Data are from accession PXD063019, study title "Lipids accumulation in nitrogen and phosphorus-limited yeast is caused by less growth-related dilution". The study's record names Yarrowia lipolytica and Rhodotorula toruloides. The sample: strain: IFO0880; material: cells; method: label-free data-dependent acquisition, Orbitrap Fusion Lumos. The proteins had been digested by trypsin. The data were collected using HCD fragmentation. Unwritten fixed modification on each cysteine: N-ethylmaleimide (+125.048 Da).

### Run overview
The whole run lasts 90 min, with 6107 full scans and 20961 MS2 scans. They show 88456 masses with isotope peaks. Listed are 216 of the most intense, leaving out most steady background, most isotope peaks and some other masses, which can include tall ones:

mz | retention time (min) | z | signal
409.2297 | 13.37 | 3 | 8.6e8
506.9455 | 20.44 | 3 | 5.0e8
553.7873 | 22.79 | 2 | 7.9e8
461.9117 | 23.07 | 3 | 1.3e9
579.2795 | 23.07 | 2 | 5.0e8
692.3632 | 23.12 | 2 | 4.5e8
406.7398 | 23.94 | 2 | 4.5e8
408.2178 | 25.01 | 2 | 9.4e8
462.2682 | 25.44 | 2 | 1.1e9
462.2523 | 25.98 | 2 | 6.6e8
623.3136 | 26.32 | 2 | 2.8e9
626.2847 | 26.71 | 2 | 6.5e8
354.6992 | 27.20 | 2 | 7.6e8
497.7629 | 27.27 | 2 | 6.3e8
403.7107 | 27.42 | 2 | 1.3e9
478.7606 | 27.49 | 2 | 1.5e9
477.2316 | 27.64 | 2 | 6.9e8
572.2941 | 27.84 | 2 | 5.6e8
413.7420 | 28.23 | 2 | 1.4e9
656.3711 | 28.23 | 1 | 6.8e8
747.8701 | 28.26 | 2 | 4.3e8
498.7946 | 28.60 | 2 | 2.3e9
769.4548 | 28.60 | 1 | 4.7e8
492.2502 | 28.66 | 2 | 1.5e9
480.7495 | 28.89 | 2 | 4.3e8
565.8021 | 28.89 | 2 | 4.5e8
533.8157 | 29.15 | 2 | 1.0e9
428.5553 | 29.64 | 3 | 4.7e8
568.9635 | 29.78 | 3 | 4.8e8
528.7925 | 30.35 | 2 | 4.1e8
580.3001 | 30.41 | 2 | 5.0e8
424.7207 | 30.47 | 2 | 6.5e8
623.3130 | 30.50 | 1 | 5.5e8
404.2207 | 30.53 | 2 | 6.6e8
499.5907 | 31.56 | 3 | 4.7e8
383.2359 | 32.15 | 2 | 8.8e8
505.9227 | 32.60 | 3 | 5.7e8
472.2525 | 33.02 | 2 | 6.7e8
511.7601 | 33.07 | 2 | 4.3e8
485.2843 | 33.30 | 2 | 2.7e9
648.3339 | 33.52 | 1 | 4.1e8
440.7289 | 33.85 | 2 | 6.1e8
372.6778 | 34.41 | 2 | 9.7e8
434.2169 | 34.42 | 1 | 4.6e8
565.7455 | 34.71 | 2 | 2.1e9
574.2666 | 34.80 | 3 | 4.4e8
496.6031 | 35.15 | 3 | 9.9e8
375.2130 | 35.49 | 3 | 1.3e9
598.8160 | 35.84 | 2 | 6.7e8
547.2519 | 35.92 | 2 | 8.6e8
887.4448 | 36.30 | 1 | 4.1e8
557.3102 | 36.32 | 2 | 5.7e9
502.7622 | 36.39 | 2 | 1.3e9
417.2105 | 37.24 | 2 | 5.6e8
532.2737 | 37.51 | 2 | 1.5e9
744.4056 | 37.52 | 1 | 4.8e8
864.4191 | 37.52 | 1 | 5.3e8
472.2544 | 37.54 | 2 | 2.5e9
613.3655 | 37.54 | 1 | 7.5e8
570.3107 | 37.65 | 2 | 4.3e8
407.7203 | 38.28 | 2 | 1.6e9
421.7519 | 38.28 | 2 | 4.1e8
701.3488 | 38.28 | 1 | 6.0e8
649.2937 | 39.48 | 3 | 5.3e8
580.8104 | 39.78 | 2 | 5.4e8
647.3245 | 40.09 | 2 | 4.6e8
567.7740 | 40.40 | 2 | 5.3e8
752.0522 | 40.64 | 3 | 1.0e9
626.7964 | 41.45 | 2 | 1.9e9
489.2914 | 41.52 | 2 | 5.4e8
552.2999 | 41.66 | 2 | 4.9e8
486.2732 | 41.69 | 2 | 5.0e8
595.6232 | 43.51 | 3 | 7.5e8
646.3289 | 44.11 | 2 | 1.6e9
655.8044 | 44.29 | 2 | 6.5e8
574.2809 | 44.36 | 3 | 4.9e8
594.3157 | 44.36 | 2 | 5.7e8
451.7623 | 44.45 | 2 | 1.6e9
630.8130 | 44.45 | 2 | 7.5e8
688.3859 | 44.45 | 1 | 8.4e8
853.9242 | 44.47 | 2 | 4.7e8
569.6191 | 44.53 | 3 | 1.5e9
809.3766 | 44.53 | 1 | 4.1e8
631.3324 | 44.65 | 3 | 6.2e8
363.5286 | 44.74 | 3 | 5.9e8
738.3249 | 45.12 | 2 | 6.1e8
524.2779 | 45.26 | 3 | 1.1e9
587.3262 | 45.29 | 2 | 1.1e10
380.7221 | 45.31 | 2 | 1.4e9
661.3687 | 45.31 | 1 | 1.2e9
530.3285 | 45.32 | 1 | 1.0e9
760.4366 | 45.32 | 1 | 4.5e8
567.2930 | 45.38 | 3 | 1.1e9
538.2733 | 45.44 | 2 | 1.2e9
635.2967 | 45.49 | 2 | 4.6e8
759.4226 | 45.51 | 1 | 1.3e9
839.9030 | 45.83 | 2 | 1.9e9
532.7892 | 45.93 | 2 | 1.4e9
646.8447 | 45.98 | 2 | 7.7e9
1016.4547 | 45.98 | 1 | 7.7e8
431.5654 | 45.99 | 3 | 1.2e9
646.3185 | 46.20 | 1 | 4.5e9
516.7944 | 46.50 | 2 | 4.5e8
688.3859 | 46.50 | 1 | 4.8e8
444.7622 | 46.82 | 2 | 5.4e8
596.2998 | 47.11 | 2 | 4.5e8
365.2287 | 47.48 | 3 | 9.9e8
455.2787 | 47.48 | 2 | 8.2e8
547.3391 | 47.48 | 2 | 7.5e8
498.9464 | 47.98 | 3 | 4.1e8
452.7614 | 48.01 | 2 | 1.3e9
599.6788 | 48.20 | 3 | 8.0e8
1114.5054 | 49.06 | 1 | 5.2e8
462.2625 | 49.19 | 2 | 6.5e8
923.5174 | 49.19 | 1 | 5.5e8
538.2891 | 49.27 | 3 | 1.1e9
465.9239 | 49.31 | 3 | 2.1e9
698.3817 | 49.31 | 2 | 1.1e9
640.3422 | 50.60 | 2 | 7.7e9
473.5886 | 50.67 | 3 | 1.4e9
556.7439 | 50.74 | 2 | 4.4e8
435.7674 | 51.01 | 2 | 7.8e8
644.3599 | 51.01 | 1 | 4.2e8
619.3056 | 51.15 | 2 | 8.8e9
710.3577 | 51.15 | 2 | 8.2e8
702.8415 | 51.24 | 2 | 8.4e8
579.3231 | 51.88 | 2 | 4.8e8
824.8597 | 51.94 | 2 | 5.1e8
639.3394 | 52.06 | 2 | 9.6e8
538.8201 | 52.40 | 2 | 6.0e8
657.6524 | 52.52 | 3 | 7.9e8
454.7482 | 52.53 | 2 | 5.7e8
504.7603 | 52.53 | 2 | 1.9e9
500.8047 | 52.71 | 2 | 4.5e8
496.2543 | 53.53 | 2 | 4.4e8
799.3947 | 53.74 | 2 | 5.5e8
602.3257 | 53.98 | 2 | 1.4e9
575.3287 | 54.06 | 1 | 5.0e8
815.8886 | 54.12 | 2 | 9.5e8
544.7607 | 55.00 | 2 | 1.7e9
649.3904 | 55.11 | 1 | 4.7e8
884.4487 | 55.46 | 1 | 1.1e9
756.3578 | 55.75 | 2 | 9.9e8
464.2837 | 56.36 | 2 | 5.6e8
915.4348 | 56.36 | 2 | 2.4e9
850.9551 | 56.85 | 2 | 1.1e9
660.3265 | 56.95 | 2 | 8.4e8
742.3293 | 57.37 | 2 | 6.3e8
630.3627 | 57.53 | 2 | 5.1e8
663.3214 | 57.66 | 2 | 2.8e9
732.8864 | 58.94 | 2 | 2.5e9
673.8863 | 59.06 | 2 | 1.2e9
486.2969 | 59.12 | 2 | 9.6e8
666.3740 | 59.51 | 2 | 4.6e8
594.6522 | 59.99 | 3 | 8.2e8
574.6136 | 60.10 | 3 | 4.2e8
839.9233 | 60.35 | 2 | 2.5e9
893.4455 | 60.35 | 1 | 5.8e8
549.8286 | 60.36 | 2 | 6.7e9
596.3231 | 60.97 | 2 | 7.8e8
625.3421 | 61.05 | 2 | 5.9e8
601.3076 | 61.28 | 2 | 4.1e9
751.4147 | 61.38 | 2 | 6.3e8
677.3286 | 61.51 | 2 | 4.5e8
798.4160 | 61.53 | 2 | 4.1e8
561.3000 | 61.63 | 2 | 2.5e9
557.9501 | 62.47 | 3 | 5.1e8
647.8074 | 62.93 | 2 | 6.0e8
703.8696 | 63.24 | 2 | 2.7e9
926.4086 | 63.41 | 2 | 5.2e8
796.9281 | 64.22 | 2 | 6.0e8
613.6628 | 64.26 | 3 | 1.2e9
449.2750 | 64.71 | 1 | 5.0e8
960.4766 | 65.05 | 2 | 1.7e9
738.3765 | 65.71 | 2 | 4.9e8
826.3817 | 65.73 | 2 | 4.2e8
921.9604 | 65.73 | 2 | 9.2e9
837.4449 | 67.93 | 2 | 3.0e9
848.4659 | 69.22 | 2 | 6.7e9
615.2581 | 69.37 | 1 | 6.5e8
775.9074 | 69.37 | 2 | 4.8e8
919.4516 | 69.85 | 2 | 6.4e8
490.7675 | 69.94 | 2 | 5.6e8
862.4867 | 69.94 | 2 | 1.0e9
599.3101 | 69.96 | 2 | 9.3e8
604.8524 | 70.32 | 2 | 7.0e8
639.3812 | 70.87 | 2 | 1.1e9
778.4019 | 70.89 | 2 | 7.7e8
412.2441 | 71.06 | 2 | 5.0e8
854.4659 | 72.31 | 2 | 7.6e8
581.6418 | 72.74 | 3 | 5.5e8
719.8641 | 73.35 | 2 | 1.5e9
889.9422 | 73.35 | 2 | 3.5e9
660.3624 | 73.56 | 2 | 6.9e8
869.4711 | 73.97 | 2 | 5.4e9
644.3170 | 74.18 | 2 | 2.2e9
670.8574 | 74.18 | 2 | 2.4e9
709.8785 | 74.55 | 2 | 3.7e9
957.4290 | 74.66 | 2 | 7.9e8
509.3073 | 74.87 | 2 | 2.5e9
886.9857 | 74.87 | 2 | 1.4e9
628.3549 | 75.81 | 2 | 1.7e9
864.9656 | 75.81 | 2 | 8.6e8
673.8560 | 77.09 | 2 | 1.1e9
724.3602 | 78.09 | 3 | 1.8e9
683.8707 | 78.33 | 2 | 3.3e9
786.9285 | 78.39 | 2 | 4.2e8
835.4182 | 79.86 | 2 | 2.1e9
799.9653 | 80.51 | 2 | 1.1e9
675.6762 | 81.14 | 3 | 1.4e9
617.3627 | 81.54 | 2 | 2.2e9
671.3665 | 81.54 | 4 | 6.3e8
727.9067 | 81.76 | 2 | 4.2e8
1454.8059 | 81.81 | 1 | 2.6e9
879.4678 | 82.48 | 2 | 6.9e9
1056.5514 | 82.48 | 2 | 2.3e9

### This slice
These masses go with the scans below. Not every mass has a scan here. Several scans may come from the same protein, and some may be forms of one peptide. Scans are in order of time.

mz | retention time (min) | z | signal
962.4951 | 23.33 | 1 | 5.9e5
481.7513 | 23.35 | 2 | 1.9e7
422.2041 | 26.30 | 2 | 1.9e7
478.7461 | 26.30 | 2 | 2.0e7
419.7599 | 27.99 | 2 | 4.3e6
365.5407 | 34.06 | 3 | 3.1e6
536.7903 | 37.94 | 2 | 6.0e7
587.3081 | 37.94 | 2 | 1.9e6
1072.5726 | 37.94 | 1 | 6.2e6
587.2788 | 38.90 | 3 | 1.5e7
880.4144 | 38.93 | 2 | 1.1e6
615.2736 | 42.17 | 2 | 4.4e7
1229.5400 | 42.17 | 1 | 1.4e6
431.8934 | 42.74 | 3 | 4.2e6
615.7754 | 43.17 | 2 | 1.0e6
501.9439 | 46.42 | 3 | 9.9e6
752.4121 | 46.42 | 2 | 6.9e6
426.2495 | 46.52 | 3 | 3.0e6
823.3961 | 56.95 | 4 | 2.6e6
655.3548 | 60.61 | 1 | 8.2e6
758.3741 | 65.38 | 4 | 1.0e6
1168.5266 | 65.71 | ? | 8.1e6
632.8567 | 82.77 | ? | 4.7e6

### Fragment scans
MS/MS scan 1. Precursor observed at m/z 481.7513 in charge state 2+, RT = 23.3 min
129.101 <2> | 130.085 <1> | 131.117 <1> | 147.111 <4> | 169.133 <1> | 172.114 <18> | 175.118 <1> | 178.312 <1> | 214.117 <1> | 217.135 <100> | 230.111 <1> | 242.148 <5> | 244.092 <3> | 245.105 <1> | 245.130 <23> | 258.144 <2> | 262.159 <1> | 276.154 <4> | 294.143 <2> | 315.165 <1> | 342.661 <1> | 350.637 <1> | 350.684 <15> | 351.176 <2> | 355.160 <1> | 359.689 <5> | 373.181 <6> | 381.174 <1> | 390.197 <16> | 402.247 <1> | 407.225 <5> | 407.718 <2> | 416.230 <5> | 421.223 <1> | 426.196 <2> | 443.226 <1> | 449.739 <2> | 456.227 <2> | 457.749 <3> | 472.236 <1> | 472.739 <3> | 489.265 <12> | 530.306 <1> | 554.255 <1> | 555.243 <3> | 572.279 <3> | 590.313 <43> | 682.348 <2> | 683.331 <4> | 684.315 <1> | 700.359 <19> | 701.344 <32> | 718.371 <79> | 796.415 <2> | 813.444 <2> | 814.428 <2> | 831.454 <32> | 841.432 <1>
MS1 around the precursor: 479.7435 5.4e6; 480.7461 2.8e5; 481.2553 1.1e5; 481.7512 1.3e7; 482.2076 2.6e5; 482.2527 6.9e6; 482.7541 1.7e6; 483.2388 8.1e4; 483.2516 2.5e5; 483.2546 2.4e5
What it could be:
#1 MLQTVNEK (99%)
From: DNA-directed RNA polymerase subunit (AAT19DRAFT_8942, A0A2T0AIQ4)
Labelled peaks: 217.135 [a(2)]; 718.371 [y(6)]; 590.313 [y(5)]; 701.344 [y(6)-17]; 831.454 [y(7)]; 245.130 [b(2)]; 700.359 [y(6)-18]; 390.197 [y(3)]; 350.684 [y(6)-18(2+)]; 489.265 [y(4)]; 242.148 [internal LQ]; 407.225 [y(7)-18(2+)]; 359.689 [y(6)(2+)]; 416.230 [y(7)(2+)]; 276.154 [y(2)]; 147.111 [y(1)]; 244.092 [internal NE]; 129.101 [y(1)-18]; 258.144 [y(2)-18]; 813.444 [y(7)-18]; 351.176 [y(6)-17(2+)]; 456.227 [b(4)-18]; 407.718 [y(7)-17(2+)]; 814.428 [y(7)-17]; 214.117 [internal VN]; 130.085 [y(1)-17]; 230.111 [internal QT]; 443.226 [internal QTVN]; 472.236 [y(4)-17]; 315.165 [internal TVN]

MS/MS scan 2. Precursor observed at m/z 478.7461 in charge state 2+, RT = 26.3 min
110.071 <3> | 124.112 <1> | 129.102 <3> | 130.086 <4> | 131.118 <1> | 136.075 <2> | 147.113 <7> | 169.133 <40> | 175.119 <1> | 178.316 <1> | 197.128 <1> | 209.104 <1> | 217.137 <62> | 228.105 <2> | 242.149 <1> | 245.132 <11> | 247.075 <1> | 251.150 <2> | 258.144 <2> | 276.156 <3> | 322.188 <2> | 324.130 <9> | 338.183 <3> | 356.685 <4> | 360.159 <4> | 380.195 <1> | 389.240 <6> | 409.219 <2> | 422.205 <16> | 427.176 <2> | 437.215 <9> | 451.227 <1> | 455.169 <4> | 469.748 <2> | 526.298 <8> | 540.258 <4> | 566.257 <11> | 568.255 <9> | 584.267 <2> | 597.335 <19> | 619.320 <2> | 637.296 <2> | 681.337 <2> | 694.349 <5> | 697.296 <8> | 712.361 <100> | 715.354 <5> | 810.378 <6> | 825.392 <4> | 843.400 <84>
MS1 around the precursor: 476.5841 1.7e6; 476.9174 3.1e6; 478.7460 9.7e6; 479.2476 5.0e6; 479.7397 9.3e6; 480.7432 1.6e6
What it could be:
#1 IMDAHLEK (99%)
From: BY PROTMAP: gi|472586976|gb|EMS24475.1| GTPase inhibitor [Rhodosporidium toruloides NP11] gi|647394840|emb|CDR36074.1| RHTO0S01e13674g1_1 [Rhodosporidium toruloides] (FGENESH: predicted gene_2.306, A0A0K3CDP6)
Labelled peaks: 712.361 [y(6)]; 843.400 [y(7)]; 217.137 [a(2)]; 597.335 [y(5)]; 422.205 [y(7)(2+)]; 245.132 [b(2)]; 568.255 [b(5)]; 324.130 [internal DAH]; 437.215 [internal DAHL]; 526.298 [y(4)]; 147.113 [y(1)]; 389.240 [y(3)]; 810.378 [b(7)]; 694.349 [y(6)-18]; 360.159 [b(3)]; 455.169 [internal MDAH]; 825.392 [y(7)-18]; 540.258 [a(5)]; 356.685 [y(6)(2+)]; 130.086 [y(1)-17]; 129.102 [y(1)-18]; 110.071 [imm H]; 276.156 [y(2)]; 681.337 [b(6)]; 251.150 [internal HL]; 258.144 [y(2)-18]; 322.188 [internal AHL]; 380.195 [internal HLE]; 247.075 [internal MD]; 209.104 [internal AH]; 451.227 [internal AHLE]

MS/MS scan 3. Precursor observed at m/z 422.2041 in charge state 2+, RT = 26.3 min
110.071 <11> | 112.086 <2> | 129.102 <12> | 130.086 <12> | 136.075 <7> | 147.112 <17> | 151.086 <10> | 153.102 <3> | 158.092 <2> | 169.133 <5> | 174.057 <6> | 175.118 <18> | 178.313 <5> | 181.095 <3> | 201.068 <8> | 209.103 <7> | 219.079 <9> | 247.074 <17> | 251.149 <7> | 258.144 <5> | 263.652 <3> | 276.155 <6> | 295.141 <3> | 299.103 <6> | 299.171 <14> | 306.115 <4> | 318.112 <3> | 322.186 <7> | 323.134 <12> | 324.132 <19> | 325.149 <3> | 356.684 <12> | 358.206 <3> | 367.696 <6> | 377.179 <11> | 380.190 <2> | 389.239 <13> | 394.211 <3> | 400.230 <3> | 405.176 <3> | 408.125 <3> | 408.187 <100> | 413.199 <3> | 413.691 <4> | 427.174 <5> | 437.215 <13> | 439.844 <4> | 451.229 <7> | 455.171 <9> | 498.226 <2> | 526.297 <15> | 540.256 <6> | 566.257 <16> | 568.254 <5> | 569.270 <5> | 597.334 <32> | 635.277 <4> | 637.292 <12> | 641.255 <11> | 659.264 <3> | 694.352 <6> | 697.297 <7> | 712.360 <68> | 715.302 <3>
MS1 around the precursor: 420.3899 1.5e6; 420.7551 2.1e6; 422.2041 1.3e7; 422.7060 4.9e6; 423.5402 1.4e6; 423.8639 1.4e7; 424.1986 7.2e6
Against scan 2, this peptide measures about 113.08 Da lighter. The two peak together, so the shorter may have broken off the longer in the ion source. The peaks in common include scan 2's y(1), y(2), y(3), y(4), y(5), y(6) and y(6)(2+). Moved by the same mass: that scan's b(3) to 247.074 (b(2) here), b(5) to 455.171 (b(4) here), b(6) to 568.254 (b(5) here), b(7) to 697.297 (b(6) here).
What it could be:
#1 MDAHLEK (99%)
From: BY PROTMAP: gi|472586976|gb|EMS24475.1| GTPase inhibitor [Rhodosporidium toruloides NP11] gi|647394840|emb|CDR36074.1| RHTO0S01e13674g1_1 [Rhodosporidium toruloides] (FGENESH: predicted gene_2.306, A0A0K3CDP6)
Labelled peaks: 712.360 [y(6)]; 597.334 [y(5)]; 324.132 [internal DAH]; 247.074 [b(2)]; 147.112 [y(1)]; 526.297 [y(4)]; 299.171 [y(5)(2+)]; 389.239 [y(3)]; 437.215 [internal DAHL]; 130.086 [y(1)-17]; 356.684 [y(6)(2+)]; 129.102 [y(1)-18]; 110.071 [imm H]; 219.079 [a(2)]; 455.171 [b(4)]; 322.186 [internal AHL]; 209.103 [internal AH]; 697.297 [b(6)]; 251.149 [internal HL]; 451.229 [internal AHLE]; 276.155 [y(2)]; 540.256 [a(5)]; 694.352 [y(6)-18]; 427.174 [a(4)]; 568.254 [b(5)]; 258.144 [y(2)-18]; 413.691 [precursor-17(2+)]; 413.199 [precursor-18(2+)]; 263.652 [y(4)(2+)]; 318.112 [b(3)]; 380.190 [internal HLE]

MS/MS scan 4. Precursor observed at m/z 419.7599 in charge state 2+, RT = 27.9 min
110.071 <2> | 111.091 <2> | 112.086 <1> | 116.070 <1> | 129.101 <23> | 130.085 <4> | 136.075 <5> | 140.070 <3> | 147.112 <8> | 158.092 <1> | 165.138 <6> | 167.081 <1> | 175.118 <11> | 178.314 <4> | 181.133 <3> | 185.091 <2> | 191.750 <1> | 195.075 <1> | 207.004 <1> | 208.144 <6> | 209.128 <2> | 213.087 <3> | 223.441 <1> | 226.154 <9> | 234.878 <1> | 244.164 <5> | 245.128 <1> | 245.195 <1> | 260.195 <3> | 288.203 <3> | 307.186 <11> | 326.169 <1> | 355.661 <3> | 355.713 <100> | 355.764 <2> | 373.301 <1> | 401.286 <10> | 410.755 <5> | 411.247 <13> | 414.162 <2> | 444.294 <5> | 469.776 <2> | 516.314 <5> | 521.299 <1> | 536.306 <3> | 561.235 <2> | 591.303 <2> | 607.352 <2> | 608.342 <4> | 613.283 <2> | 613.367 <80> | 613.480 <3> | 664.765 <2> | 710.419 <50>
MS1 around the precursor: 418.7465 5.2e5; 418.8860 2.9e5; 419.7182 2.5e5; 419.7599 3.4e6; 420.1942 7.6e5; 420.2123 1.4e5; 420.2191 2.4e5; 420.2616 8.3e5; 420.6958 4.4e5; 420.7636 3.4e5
What it could be:
#1 KPPDLIR (99%)
From: Restriction endonuclease type II-like protein (FGENESH: predicted gene_2.82, A0A0K3C8T5)
Labelled peaks: 355.713 [y(6)(2+)]; 613.367 [y(5)]; 710.419 [y(6)]; 411.247 [precursor-17(2+)]; 307.186 [y(5)(2+)]; 175.118 [y(1)]; 401.286 [y(3)]; 226.154 [b(2)]; 208.144 [b(2)-18]; 516.314 [y(4)]; 410.755 [precursor-18(2+)]; 213.087 [internal PD]; 536.306 [internal PPDLI]; 288.203 [y(2)]; 185.091 [internal PD-28]; 209.128 [b(2)-17]; 326.169 [internal PDL]; 158.092 [y(1)-17]; 112.086 [imm R-17]

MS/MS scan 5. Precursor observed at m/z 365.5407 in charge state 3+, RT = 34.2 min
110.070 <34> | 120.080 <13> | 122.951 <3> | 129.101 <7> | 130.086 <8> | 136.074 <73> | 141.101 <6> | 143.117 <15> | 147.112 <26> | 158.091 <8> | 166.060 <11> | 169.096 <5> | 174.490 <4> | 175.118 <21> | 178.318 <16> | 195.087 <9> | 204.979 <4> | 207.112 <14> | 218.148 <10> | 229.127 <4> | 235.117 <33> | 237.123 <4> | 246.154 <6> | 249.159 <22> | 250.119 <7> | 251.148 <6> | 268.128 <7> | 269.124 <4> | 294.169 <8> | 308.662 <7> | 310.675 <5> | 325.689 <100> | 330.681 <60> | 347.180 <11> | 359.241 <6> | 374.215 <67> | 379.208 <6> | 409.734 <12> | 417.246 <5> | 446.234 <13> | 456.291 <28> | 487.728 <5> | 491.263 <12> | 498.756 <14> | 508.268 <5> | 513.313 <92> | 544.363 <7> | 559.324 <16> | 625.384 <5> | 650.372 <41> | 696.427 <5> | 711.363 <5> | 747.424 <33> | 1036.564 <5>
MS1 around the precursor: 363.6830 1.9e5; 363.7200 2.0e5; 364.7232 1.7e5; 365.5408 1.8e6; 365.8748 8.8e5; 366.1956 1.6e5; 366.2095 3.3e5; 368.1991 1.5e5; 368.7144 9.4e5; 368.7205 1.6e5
What it could be:
#1 IYAPHGPLAR (99%)
From: DNA-directed RNA polymerase subunit (AAT19DRAFT_8942, A0A2T0AIQ4)
Labelled peaks: 325.689 [y(6)(2+)]; 513.313 [y(5)]; 136.074 [imm Y]; 374.215 [y(7)(2+)]; 650.372 [y(6)]; 110.070 [imm H]; 747.424 [y(7)]; 235.117 [internal PH]; 456.291 [y(4)]; 249.159 [a(2)]; 175.118 [y(1)]; 491.263 [y(9)(2+)]; 409.734 [y(8)(2+)]; 195.087 [internal HG]; 158.091 [y(1)-17]; 141.101 [internal AP-28]; 359.241 [y(3)]; 246.154 [y(2)]; 169.096 [internal AP]; 229.127 [y(2)-17]

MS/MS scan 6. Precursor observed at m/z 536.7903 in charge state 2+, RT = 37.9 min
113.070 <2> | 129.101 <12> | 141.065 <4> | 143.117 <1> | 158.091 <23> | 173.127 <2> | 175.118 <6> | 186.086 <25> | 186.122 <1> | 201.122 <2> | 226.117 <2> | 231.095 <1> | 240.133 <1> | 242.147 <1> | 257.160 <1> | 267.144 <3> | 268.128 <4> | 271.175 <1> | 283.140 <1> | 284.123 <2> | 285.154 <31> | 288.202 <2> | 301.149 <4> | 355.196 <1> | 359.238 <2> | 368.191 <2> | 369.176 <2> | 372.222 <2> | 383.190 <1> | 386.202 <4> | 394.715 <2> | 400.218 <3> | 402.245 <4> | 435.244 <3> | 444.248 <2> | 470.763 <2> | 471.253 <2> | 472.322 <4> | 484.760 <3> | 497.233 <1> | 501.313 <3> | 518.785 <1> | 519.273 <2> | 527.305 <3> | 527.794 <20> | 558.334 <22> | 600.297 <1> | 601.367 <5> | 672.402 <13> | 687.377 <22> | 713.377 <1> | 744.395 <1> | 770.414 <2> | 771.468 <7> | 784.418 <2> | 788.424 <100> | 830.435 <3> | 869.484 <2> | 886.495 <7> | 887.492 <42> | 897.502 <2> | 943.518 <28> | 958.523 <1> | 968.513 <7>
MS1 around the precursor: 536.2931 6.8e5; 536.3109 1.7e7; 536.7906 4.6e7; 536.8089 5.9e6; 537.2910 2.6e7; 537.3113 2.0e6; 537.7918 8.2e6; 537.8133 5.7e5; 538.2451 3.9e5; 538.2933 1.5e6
What it could be:
#1 NAVTEGVNLR (99%)
From: DNA-directed RNA polymerase subunit (AAT19DRAFT_8942, A0A2T0AIQ4)
Labelled peaks: 788.424 [y(7)]; 887.492 [y(8)]; 285.154 [b(3)]; 186.086 [b(2)]; 158.091 [a(2)]; 558.334 [y(5)]; 687.377 [y(6)]; 175.118 [y(1)]; 402.245 [y(3)]; 268.128 [b(3)-17]; 386.202 [b(4)]; 435.244 [y(8)-18(2+)]; 267.144 [b(3)-18]; 501.313 [y(4)]; 394.715 [y(7)(2+)]; 444.248 [y(8)(2+)]; 369.176 [b(4)-17]; 288.202 [y(2)]; 770.414 [y(7)-18]; 471.253 [y(9)-17(2+)]; 201.122 [internal VT]; 173.127 [internal VT-28]; 869.484 [y(8)-18]; 470.763 [y(9)-18(2+)]; 368.191 [b(4)-18]; 257.160 [a(3)]; 231.095 [internal TE]; 271.175 [y(2)-17]; 958.523 [y(9)]; 497.233 [b(5)-18]
Likely interfering peptide: KGDVAELAIR, 2+, precursor 536.31. Ions: 186.122 [b(2)]; 301.149 [b(3)]; 359.238 [y(3)]; 400.218 [b(4)]; 472.322 [y(4)]; 600.297 [b(6)]; 601.367 [y(5)]; 672.402 [y(6)]; 713.377 [b(7)]; 771.468 [y(7)]; 784.418 [b(8)]; 886.495 [y(8)]; 897.502 [b(9)]; 943.518 [y(9)]

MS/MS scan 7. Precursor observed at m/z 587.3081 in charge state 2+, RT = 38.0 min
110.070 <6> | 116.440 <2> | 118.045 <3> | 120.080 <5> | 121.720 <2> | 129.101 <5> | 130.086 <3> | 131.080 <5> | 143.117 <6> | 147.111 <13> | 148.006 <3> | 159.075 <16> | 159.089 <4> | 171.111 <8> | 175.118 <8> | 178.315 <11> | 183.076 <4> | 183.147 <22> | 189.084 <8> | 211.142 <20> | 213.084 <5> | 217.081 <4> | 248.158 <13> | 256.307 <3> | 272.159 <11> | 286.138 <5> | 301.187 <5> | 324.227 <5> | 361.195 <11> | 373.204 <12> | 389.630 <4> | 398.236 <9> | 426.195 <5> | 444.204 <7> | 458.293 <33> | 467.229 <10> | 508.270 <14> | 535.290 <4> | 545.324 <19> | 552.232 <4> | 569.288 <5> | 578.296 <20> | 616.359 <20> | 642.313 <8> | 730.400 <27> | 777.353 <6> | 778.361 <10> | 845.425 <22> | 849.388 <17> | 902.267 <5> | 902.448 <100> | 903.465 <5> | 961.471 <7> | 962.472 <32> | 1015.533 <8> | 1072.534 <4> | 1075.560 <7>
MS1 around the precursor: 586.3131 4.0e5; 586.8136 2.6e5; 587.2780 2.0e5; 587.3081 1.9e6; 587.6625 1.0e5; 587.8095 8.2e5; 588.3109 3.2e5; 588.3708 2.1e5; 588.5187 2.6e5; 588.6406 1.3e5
What it could be:
#1 TGLGN[Deamidated]NASPLTK (98%)
From: DNA-directed RNA polymerase subunit (AAT19DRAFT_8942, A0A2T0AIQ4)
Labelled peaks: 902.448 [y(9)]; 458.293 [y(4)]; 730.400 [y(7)]; 183.147 [internal PL-28]; 845.425 [y(8)]; 211.142 [internal PL]; 616.359 [y(6)]; 578.296 [precursor-18(2+)]; 545.324 [y(5)]; 159.075 [b(2)]; 508.270 [y(10)(2+)]; 248.158 [y(2)]; 147.111 [y(1)]; 272.159 [b(3)]; 1015.533 [y(10)]; 171.111 [internal GL]; 444.204 [b(5)]; 143.117 [internal GL-28]; 286.138 [internal LGN[Deamidated]]; 129.101 [y(1)-18]; 426.195 [b(5)-18]; 131.080 [a(2)]; 130.086 [y(1)-17]

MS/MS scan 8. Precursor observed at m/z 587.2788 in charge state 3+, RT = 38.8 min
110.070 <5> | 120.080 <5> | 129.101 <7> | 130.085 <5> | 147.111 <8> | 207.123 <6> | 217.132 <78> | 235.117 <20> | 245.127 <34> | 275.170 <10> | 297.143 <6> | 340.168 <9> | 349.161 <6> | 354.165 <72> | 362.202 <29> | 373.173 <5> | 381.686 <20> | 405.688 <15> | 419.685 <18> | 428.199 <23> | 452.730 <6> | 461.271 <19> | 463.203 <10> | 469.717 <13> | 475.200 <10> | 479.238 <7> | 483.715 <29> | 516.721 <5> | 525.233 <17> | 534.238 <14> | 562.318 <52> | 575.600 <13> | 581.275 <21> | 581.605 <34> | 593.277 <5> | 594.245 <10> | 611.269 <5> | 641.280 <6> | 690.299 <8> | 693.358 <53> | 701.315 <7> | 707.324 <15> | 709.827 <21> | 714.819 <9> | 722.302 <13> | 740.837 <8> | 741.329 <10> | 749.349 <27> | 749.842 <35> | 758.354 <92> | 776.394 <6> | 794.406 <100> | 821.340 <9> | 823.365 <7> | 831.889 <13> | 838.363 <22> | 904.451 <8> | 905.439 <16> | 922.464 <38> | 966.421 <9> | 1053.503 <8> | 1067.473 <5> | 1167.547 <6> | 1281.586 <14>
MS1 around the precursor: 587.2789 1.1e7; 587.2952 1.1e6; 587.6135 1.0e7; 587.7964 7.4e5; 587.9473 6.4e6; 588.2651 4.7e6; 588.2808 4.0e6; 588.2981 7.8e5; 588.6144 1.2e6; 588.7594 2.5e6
What it could be:
#1 PFPHNNMQTMTVSGAK (99%)
From: DNA-directed RNA polymerase subunit (AAT19DRAFT_8942, A0A2T0AIQ4)
Labelled peaks: 794.406 [y(8)]; 758.354 [y(14)(2+)]; 217.132 [a(2)]; 354.165 [b(6)(2+)]; 693.358 [y(7)]; 562.318 [y(6)]; 922.464 [y(9)]; 749.842 [y(14)-17(2+)]; 245.127 [b(2)]; 581.605 [precursor-17(3+)]; 362.202 [y(4)]; 483.715 [b(8)(2+)]; 749.349 [y(14)-18(2+)]; 838.363 [b(7)]; 709.827 [y(13)(2+)]; 581.275 [precursor-18(3+)]; 235.117 [internal PH]; 461.271 [y(5)]; 419.685 [b(7)(2+)]; 525.233 [b(9)-18(2+)]; 905.439 [y(9)-17]; 707.324 [b(6)]; 1281.586 [y(12)]; 534.238 [b(9)(2+)]; 831.889 [y(15)(2+)]; 722.302 [internal PHNNMQ]; 475.200 [b(8)-17(2+)]; 463.203 [internal PHNN]; 594.245 [internal PHNNM]; 275.170 [y(3)]; 821.340 [b(7)-17]; 966.421 [b(8)]; 1053.503 [y(10)]; 690.299 [b(6)-17]; 147.111 [y(1)]; 904.451 [y(9)-18]; 479.238 [b(4)]; 701.315 [y(13)-17(2+)]; 129.101 [y(1)-18]; 297.143 [b(5)(2+)]; 452.730 [y(9)-18(2+)]; 641.280 [b(11)-18(2+)]; 776.394 [y(8)-18]; 207.123 [internal PH-28]; 1167.547 [y(11)]; 349.161 [internal PHN]; 593.277 [b(5)]; 1067.473 [b(9)]; 120.080 [imm F]; 110.070 [imm H]; 130.085 [y(1)-17]

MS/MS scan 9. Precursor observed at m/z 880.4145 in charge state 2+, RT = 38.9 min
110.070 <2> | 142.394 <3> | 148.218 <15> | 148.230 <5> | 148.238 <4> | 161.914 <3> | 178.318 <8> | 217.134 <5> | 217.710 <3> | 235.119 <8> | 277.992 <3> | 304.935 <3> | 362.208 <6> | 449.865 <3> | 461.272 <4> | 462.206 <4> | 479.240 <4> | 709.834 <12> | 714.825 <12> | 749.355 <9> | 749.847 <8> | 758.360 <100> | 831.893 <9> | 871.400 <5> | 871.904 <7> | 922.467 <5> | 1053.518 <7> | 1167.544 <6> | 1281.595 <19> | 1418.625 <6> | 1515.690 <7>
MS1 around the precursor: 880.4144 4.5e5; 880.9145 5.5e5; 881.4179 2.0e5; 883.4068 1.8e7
The same neutral mass as scan 8, in a different charge state and at about the same time. Recurring here: that scan's y(5), y(9), y(10), y(11), y(12), y(13)(2+), y(14)(2+) and y(15)(2+).
What it could be:
#1 PFPHNNMQTMTVSGAK (99%)
From: DNA-directed RNA polymerase subunit (AAT19DRAFT_8942, A0A2T0AIQ4)
Labelled peaks: 758.360 [y(14)(2+)]; 1281.595 [y(12)]; 709.834 [y(13)(2+)]; 749.355 [y(14)-18(2+)]; 831.893 [y(15)(2+)]; 235.119 [internal PH]; 749.847 [y(14)-17(2+)]; 871.904 [precursor-17(2+)]; 1515.690 [y(14)]; 1053.518 [y(10)]; 362.208 [y(4)]; 1418.625 [y(13)]; 1167.544 [y(11)]; 871.400 [precursor-18(2+)]; 217.134 [a(2)]; 922.467 [y(9)]; 461.272 [y(5)]; 479.240 [b(4)]; 110.070 [imm H]

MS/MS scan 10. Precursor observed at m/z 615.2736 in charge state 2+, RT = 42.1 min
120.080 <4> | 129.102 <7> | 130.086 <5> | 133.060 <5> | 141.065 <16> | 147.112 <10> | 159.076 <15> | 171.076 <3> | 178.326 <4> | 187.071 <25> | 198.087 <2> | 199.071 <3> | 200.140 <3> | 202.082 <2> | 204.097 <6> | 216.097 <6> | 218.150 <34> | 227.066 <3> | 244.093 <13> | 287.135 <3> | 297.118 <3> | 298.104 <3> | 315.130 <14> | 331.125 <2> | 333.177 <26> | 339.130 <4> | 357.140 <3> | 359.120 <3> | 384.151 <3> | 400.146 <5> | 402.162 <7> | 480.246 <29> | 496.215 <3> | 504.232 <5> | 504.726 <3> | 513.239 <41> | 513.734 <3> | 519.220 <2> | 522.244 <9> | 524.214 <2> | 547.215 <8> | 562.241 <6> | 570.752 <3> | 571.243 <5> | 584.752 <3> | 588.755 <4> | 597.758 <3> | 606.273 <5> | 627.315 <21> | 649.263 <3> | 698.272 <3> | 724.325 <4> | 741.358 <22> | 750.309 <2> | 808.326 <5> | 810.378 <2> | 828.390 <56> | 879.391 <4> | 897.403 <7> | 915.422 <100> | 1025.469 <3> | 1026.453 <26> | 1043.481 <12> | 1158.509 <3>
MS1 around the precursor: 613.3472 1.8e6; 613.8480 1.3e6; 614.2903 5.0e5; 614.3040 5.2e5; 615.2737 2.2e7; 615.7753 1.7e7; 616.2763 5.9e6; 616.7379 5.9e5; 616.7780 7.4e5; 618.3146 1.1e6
What it could be:
#1 ADQSSNFFDAK (99%)
From: fructose-2,6-bisphosphate 2-phosphatase (AAT19DRAFT_15195, A0A2T0A6I4)
Labelled peaks: 915.422 [y(8)]; 828.390 [y(7)]; 513.239 [y(9)-18(2+)]; 218.150 [y(2)]; 480.246 [y(4)]; 333.177 [y(3)]; 1026.453 [y(9)-17]; 187.071 [b(2)]; 741.358 [y(6)]; 627.315 [y(5)]; 159.076 [a(2)]; 315.130 [b(3)]; 244.093 [internal DQ]; 1043.481 [y(9)]; 147.112 [y(1)]; 522.244 [y(9)(2+)]; 897.403 [y(8)-18]; 129.102 [y(1)-18]; 402.162 [b(4)]; 216.097 [internal QS]; 571.243 [y(10)-17(2+)]; 130.086 [y(1)-17]; 606.273 [precursor-18(2+)]; 724.325 [y(6)-17]; 120.080 [imm F]; 570.752 [y(10)-18(2+)]; 384.151 [b(4)-18]; 287.135 [a(3)]; 1158.509 [y(10)]; 513.734 [y(9)-17(2+)]; 298.104 [b(3)-17]; 1025.469 [y(9)-18]; 297.118 [b(3)-18]; 200.140 [y(2)-18]; 750.309 [b(7)]; 202.082 [internal SN]; 198.087 [internal QS-18]; 810.378 [y(7)-18]; 524.214 [internal NFFD]; 331.125 [internal DQS]

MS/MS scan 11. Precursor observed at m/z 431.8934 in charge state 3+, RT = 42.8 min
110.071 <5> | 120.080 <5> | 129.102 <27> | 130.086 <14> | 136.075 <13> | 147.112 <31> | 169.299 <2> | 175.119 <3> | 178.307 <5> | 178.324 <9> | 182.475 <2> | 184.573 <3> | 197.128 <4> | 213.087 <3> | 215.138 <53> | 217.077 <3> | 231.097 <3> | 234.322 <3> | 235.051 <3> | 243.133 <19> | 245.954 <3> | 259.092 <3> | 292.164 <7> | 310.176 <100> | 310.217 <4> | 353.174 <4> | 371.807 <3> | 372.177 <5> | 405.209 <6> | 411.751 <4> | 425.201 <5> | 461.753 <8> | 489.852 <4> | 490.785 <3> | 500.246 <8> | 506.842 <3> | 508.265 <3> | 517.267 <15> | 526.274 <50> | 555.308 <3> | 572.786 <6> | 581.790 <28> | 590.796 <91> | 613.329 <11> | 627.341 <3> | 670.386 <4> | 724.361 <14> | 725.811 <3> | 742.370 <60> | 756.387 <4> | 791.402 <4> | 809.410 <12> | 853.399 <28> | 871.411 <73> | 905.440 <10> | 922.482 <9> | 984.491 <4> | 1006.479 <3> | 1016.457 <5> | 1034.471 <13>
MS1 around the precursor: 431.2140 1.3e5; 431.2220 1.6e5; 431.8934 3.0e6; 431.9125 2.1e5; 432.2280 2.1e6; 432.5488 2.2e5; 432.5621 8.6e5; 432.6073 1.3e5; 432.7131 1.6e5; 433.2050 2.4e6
What it could be:
#1 LEEILRDDYK (99%)
From: DNA-directed RNA polymerase subunit (AAT19DRAFT_8942, A0A2T0AIQ4)
Labelled peaks: 310.176 [y(2)]; 590.796 [y(9)(2+)]; 215.138 [a(2)]; 526.274 [y(8)(2+)]; 147.112 [y(1)]; 581.790 [y(9)-18(2+)]; 129.102 [y(1)-18]; 243.133 [b(2)]; 517.267 [y(8)-18(2+)]; 130.086 [y(1)-17]; 136.075 [imm Y]; 809.410 [y(6)]; 461.753 [y(7)(2+)]; 500.246 [internal LRDD]; 292.164 [y(2)-18]; 405.209 [y(6)(2+)]; 372.177 [b(3)]; 425.201 [y(3)]; 791.402 [y(6)-18]; 984.491 [b(8)]; 259.092 [internal EE]; 231.097 [internal EE-28]

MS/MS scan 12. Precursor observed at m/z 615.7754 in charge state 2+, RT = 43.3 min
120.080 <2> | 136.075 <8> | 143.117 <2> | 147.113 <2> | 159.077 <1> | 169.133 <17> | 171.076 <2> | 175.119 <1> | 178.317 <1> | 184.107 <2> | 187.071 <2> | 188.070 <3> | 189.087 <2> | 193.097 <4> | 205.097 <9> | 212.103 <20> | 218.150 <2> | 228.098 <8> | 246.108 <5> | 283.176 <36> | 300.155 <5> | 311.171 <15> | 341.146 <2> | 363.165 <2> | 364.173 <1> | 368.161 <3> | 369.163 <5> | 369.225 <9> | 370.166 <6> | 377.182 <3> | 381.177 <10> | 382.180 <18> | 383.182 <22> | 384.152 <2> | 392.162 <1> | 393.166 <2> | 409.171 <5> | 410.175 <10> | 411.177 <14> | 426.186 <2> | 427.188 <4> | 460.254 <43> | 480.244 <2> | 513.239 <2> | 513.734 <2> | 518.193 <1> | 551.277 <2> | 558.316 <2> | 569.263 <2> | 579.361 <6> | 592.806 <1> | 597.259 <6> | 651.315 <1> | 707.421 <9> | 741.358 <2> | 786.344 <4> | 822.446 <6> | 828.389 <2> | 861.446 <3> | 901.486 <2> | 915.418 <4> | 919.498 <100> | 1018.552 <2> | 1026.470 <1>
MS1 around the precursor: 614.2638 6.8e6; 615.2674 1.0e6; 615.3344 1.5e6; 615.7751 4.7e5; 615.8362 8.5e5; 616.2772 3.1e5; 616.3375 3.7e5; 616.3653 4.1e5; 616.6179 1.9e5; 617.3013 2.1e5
What it could be:
#1 ADQSSNFFDAK isolated at M+1 (90%)
From: fructose-2,6-bisphosphate 2-phosphatase (AAT19DRAFT_15195, A0A2T0A6I4)
Labelled peaks: 915.418 [y(8)]; 828.389 [y(7)]; 513.239 [y(9)-18(2+)]; 384.152 [b(4)-18]; 120.080 [imm F]; 187.071 [b(2)]; 480.244 [y(4)]; 741.358 [y(6)]; 218.150 [y(2)]; 147.113 [y(1)]; 513.734 [y(9)-17(2+)]; 159.077 [a(2)]

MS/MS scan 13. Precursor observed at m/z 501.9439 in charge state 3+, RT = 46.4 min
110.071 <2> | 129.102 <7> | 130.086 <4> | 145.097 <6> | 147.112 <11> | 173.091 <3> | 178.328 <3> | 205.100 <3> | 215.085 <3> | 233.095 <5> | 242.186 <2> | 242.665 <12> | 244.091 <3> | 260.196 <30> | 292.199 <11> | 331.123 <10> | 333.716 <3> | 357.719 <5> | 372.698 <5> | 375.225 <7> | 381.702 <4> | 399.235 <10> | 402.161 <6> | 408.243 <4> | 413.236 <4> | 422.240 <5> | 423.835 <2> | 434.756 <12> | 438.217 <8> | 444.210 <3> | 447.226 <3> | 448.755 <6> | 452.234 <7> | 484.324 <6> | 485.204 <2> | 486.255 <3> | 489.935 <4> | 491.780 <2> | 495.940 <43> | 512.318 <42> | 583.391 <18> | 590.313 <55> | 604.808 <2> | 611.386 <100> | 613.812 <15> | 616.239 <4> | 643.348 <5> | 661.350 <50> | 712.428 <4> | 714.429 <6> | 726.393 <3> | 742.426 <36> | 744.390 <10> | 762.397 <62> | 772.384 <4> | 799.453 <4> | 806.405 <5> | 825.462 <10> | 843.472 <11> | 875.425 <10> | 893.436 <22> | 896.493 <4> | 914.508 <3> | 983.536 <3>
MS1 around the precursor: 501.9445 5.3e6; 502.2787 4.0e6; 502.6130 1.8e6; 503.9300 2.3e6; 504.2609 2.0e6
What it could be:
#1 LREIVMTASQDIK (99%)
From: DNA-directed RNA polymerase subunit (AAT19DRAFT_8942, A0A2T0AIQ4)
Labelled peaks: 611.386 [b(5)]; 762.397 [y(7)]; 590.313 [y(5)]; 661.350 [y(6)]; 495.940 [precursor-18(3+)]; 512.318 [b(4)]; 742.426 [b(6)]; 260.196 [y(2)]; 893.436 [y(8)]; 583.391 [a(5)]; 613.812 [b(11)-18(2+)]; 843.472 [b(7)]; 147.112 [y(1)]; 875.425 [y(8)-18]; 331.123 [internal SQD]; 399.235 [b(3)]; 825.462 [b(7)-18]; 744.390 [y(7)-18]; 438.217 [y(8)-18(2+)]; 375.225 [y(3)]; 129.102 [y(1)-18]; 714.429 [a(6)]; 402.161 [internal ASQD]; 484.324 [a(4)]; 145.097 [internal TA-28]; 448.755 [b(8)-18(2+)]; 372.698 [y(7)-18(2+)]; 422.240 [b(7)(2+)]; 233.095 [internal MT]; 130.086 [y(1)-17]; 413.236 [b(7)-18(2+)]; 896.493 [b(8)-18]; 381.702 [y(7)(2+)]; 173.091 [internal TA]; 205.100 [internal MT-28]; 215.085 [internal MT-18]; 447.226 [y(8)(2+)]; 486.255 [y(4)-17]; 983.536 [b(9)-18]; 444.210 [internal SQDI]; 244.091 [internal QD]; 914.508 [b(8)]; 242.186 [y(2)-18]

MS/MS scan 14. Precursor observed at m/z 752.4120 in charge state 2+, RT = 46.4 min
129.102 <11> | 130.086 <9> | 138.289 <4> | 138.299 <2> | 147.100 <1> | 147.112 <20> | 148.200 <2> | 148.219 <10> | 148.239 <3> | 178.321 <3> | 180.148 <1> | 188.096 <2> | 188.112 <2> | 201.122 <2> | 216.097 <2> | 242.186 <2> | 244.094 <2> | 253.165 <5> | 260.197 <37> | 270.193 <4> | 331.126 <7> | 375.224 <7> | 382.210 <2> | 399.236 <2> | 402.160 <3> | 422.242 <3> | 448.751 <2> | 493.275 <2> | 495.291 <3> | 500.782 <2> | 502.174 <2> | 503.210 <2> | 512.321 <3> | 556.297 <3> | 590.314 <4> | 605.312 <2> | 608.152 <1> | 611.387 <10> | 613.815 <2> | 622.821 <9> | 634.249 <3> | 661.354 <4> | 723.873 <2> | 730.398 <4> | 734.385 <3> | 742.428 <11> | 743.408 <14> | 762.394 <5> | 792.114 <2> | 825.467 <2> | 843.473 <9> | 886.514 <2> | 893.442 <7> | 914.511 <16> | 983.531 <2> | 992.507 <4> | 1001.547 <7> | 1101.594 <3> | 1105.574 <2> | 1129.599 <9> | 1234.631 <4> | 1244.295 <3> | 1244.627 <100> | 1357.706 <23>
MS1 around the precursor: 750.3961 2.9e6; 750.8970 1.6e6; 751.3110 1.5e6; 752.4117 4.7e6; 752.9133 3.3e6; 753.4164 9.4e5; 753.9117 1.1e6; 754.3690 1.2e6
The same neutral mass as scan 13, in a different charge state and at about the same time. Recurring here: scan 13's b(8), y(1), y(2), y(3), y(5), y(6), y(7) and y(8).
What it could be:
#1 LREIVMTASQDIK (99%)
From: DNA-directed RNA polymerase subunit (AAT19DRAFT_8942, A0A2T0AIQ4)
Labelled peaks: 1244.627 [b(11)]; 260.197 [y(2)]; 1357.706 [b(12)]; 147.112 [y(1)]; 914.511 [b(8)]; 743.408 [precursor-18(2+)]; 129.102 [y(1)-18]; 742.428 [b(6)]; 611.387 [b(5)]; 130.086 [y(1)-17]; 1129.599 [b(10)]; 622.821 [b(11)(2+)]; 843.473 [b(7)]; 1001.547 [b(9)]; 331.126 [internal SQD]; 893.442 [y(8)]; 375.224 [y(3)]; 762.394 [y(7)]; 253.165 [b(2)-17]; 1234.631 [y(11)]; 661.354 [y(6)]; 590.314 [y(5)]; 270.193 [b(2)]; 992.507 [y(9)]; 402.160 [internal ASQD]; 495.291 [b(4)-17]; 556.297 [b(10)-18(2+)]; 512.321 [b(4)]; 422.242 [b(7)(2+)]; 448.751 [b(8)-18(2+)]; 399.236 [b(3)]; 216.097 [internal SQ]; 382.210 [b(3)-17]; 242.186 [y(2)-18]; 244.094 [internal QD]; 1105.574 [y(10)]; 886.514 [a(8)]; 613.815 [b(11)-18(2+)]; 825.467 [b(7)-18]; 983.531 [b(9)-18]

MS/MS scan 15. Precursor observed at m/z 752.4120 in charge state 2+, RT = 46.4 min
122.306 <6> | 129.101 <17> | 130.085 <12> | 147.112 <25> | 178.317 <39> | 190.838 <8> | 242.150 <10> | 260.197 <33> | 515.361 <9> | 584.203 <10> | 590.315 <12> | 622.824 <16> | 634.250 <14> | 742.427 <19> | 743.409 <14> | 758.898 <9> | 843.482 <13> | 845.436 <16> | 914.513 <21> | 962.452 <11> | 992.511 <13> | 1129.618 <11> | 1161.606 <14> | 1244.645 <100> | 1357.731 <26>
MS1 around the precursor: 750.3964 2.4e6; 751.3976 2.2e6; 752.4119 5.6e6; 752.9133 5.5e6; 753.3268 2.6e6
The same precursor as scan 14 and at about the same time. Shared peaks include scan 14's b(10), b(11), b(11)(2+), b(12), y(1), y(2), y(5) and y(9).
What it could be:
#1 LREIVMTASQDIK (99%)
From: DNA-directed RNA polymerase subunit (AAT19DRAFT_8942, A0A2T0AIQ4)
Labelled peaks: 1244.645 [b(11)]; 260.197 [y(2)]; 1357.731 [b(12)]; 147.112 [y(1)]; 914.513 [b(8)]; 742.427 [b(6)]; 129.101 [y(1)-18]; 622.824 [b(11)(2+)]; 743.409 [precursor-18(2+)]; 992.511 [y(9)]; 843.482 [b(7)]; 130.085 [y(1)-17]; 590.315 [y(5)]; 1129.618 [b(10)]

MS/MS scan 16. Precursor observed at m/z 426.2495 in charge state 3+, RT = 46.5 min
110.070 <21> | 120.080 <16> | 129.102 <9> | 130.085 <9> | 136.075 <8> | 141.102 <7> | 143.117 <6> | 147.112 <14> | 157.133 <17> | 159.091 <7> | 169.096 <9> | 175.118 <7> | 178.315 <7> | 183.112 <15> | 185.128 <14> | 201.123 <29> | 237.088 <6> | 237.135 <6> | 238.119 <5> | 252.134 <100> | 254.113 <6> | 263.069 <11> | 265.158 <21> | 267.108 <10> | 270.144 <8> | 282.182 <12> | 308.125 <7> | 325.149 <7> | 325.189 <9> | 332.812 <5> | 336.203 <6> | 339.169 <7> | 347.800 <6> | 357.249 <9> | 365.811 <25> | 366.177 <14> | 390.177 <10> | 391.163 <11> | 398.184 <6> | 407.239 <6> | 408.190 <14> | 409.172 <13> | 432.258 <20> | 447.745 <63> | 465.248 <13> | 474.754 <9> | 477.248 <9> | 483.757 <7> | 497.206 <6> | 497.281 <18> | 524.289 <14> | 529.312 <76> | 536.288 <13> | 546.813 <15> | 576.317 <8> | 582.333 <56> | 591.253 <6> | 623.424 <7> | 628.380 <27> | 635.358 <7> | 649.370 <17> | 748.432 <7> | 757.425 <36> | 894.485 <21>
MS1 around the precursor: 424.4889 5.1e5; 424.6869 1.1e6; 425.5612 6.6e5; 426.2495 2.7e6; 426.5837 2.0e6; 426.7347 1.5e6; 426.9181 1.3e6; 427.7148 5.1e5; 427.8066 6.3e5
What it could be:
#1 IAVVHEVPGISR (99%)
From: DNA-directed RNA polymerase subunit (AAT19DRAFT_8942, A0A2T0AIQ4)
Labelled peaks: 529.312 [y(5)]; 447.745 [y(8)(2+)]; 582.333 [y(11)(2+)]; 757.425 [y(7)]; 201.123 [internal IS]; 628.380 [y(6)]; 894.485 [y(8)]; 265.158 [y(5)(2+)]; 110.070 [imm H]; 432.258 [y(4)]; 497.281 [y(9)(2+)]; 157.133 [a(2)]; 649.370 [b(6)]; 546.813 [y(10)(2+)]; 183.112 [internal IS-18]; 185.128 [b(2)]; 366.177 [internal VHE]; 465.248 [internal VVHE]; 267.108 [internal HE]; 325.189 [b(6)(2+)]; 175.118 [y(1)]; 748.432 [b(7)]; 336.203 [internal VVH]; 237.135 [internal VH]; 407.239 [internal AVVH]

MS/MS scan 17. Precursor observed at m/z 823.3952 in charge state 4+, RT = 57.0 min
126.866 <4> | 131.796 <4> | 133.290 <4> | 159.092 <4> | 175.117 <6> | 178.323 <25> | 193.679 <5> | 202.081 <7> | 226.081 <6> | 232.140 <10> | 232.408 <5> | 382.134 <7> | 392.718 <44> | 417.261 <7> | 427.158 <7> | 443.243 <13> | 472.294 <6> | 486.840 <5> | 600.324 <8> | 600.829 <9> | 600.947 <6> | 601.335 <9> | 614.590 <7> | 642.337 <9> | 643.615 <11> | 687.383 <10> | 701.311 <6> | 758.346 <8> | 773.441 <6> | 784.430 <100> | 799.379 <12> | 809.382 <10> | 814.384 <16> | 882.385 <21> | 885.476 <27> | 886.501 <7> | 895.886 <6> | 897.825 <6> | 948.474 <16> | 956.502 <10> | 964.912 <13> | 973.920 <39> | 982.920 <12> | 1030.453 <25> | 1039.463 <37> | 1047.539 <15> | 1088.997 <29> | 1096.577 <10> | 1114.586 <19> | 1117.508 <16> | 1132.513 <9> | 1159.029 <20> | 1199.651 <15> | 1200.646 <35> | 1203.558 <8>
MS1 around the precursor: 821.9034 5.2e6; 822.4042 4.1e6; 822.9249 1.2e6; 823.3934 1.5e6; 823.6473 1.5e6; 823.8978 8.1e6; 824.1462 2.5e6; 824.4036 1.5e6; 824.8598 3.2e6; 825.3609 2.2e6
What it could be:
#1 DEHRGTWPYSTANSSTSSLVGTATPGGTPTVR (90%)
From: fructose-2,6-bisphosphate 2-phosphatase (AAT19DRAFT_15195, A0A2T0A6I4)
Labelled peaks: 784.430 [y(8)]; 392.718 [y(8)(2+)]; 973.920 [b(18)-18(2+)]; 1039.463 [b(19)(2+)]; 1088.997 [b(20)(2+)]; 885.476 [y(9)]; 1030.453 [b(19)-18(2+)]; 882.385 [b(7)]; 1159.029 [b(22)-18(2+)]; 1114.586 [y(12)]; 1117.508 [b(21)(2+)]; 443.243 [y(9)(2+)]; 982.920 [b(18)(2+)]; 687.383 [y(7)]; 1096.577 [y(12)-18]; 1203.558 [b(23)(2+)]; 382.134 [b(3)]; 202.081 [internal NS]; 895.886 [b(16)(2+)]; 701.311 [b(12)(2+)]; 175.117 [y(1)]; 159.092 [imm W]

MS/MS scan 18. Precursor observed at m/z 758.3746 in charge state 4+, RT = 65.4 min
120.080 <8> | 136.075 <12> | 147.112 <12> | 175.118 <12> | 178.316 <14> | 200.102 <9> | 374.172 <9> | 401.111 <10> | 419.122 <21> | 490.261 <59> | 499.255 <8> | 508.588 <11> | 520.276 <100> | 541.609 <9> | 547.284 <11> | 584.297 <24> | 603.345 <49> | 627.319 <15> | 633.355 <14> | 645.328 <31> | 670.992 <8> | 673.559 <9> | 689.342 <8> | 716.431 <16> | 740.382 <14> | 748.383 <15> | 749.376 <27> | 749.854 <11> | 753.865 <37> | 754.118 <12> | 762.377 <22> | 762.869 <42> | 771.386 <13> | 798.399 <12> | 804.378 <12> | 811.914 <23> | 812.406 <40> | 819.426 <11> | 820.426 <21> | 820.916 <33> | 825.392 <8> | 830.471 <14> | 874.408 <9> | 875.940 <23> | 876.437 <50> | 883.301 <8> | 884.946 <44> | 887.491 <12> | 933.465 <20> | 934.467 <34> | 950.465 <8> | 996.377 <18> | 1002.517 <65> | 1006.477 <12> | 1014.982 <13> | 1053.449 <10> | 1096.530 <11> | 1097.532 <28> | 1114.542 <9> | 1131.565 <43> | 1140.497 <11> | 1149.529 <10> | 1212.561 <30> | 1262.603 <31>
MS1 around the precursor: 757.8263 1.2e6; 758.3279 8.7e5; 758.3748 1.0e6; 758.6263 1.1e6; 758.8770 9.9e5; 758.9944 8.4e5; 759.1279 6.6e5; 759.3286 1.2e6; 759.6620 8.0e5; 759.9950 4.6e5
What it could be:
#1 QAVINGPHQHPGASFVQMEDGNLISLDR (90%)
From: DNA-directed RNA polymerase subunit (AAT19DRAFT_8942, A0A2T0AIQ4)
Labelled peaks: 1002.517 [y(9)]; 490.261 [y(4)]; 876.437 [b(17)-17(2+)]; 603.345 [y(5)]; 884.946 [b(17)(2+)]; 1131.565 [y(10)]; 762.869 [b(15)-17(2+)]; 812.406 [b(16)-17(2+)]; 753.865 [precursor-18(4+)]; 820.916 [b(16)(2+)]; 1262.603 [y(11)]; 645.328 [b(13)-18(2+)]; 875.940 [b(17)-18(2+)]; 811.914 [b(16)-18(2+)]; 762.377 [b(15)-18(2+)]; 716.431 [y(6)]; 830.471 [y(7)]; 771.386 [b(15)(2+)]; 1014.982 [b(19)(2+)]; 754.118 [precursor-17(4+)]; 887.491 [y(8)]; 1006.477 [b(19)-17(2+)]; 175.118 [y(1)]; 1149.529 [b(22)-17(2+)]; 200.102 [b(2)]; 1114.542 [y(10)-17]; 120.080 [imm F]; 950.465 [b(18)(2+)]

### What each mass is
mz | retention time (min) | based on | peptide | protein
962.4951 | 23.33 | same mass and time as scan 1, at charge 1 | MLQTVNEK | DNA-directed RNA polymerase subunit (A0A2T0AIQ4)
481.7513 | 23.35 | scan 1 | MLQTVNEK | DNA-directed RNA polymerase subunit (A0A2T0AIQ4)
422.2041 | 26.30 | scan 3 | MDAHLEK | BY PROTMAP: gi|472586976|gb|EMS24475.1| GTPase inhibitor [Rhodosporidium toruloides NP11] gi|647394840|emb|CDR36074.1| RHTO0S01e13674g1_1 [Rhodosporidium toruloides] (A0A0K3CDP6)
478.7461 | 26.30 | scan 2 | IMDAHLEK | BY PROTMAP: gi|472586976|gb|EMS24475.1| GTPase inhibitor [Rhodosporidium toruloides NP11] gi|647394840|emb|CDR36074.1| RHTO0S01e13674g1_1 [Rhodosporidium toruloides] (A0A0K3CDP6)
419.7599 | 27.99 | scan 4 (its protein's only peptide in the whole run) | KPPDLIR | Restriction endonuclease type II-like protein (A0A0K3C8T5) (rests on one peptide)
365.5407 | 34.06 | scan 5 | IYAPHGPLAR | DNA-directed RNA polymerase subunit (A0A2T0AIQ4)
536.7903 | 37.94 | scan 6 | NAVTEGVNLR | DNA-directed RNA polymerase subunit (A0A2T0AIQ4)
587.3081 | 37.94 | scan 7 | TGLGN[Deamidated]NASPLTK | DNA-directed RNA polymerase subunit (A0A2T0AIQ4)
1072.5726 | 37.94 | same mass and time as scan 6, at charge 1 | NAVTEGVNLR | DNA-directed RNA polymerase subunit (A0A2T0AIQ4)
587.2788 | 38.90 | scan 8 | PFPHNNMQTMTVSGAK | DNA-directed RNA polymerase subunit (A0A2T0AIQ4)
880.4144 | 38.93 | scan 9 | PFPHNNMQTMTVSGAK | DNA-directed RNA polymerase subunit (A0A2T0AIQ4)
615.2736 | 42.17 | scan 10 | ADQSSNFFDAK | fructose-2,6-bisphosphate 2-phosphatase (A0A2T0A6I4)
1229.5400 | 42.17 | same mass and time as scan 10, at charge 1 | ADQSSNFFDAK | fructose-2,6-bisphosphate 2-phosphatase (A0A2T0A6I4)
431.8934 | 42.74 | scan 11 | LEEILRDDYK | DNA-directed RNA polymerase subunit (A0A2T0AIQ4)
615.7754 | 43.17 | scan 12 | ADQSSNFFDAK isolated at M+1 | fructose-2,6-bisphosphate 2-phosphatase (A0A2T0A6I4)
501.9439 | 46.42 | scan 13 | LREIVMTASQDIK | DNA-directed RNA polymerase subunit (A0A2T0AIQ4)
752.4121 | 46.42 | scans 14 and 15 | LREIVMTASQDIK | DNA-directed RNA polymerase subunit (A0A2T0AIQ4)
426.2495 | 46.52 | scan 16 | IAVVHEVPGISR | DNA-directed RNA polymerase subunit (A0A2T0AIQ4)
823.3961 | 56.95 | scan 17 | DEHRGTWPYSTANSSTSSLVGTATPGGTPTVR | fructose-2,6-bisphosphate 2-phosphatase (A0A2T0A6I4)
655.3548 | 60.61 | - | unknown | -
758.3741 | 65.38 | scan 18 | QAVINGPHQHPGASFVQMEDGNLISLDR | DNA-directed RNA polymerase subunit (A0A2T0AIQ4)
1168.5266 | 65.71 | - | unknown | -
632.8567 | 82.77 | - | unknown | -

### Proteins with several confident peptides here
- Scans 1, 5, 6, 7, 8, 9, 11, 13, 14, 15, 16 and 18: 9 peptides of DNA-directed RNA polymerase subunit (AAT19DRAFT_8942, A0A2T0AIQ4). These scans cover residues 380-389, 592-619, 935-942, 971-980, 1011-1026, 1320-1332, 1608-1619, 1635-1644 and 1719-1730 of its 1782 residues.
- Scans 2 and 3: 2 peptides of BY PROTMAP: gi|472586976|gb|EMS24475.1| GTPase inhibitor [Rhodosporidium toruloides NP11] gi|647394840|emb|CDR36074.1| RHTO0S01e13674g1_1 [Rhodosporidium toruloides] (FGENESH: predicted gene_2.306, A0A0K3CDP6). These scans cover residues 108-115 of its 226 residues.
- Scans 10, 12 and 17: 2 peptides of fructose-2,6-bisphosphate 2-phosphatase (AAT19DRAFT_15195, A0A2T0A6I4). These scans cover residues 152-183 and 268-278 of its 670 residues.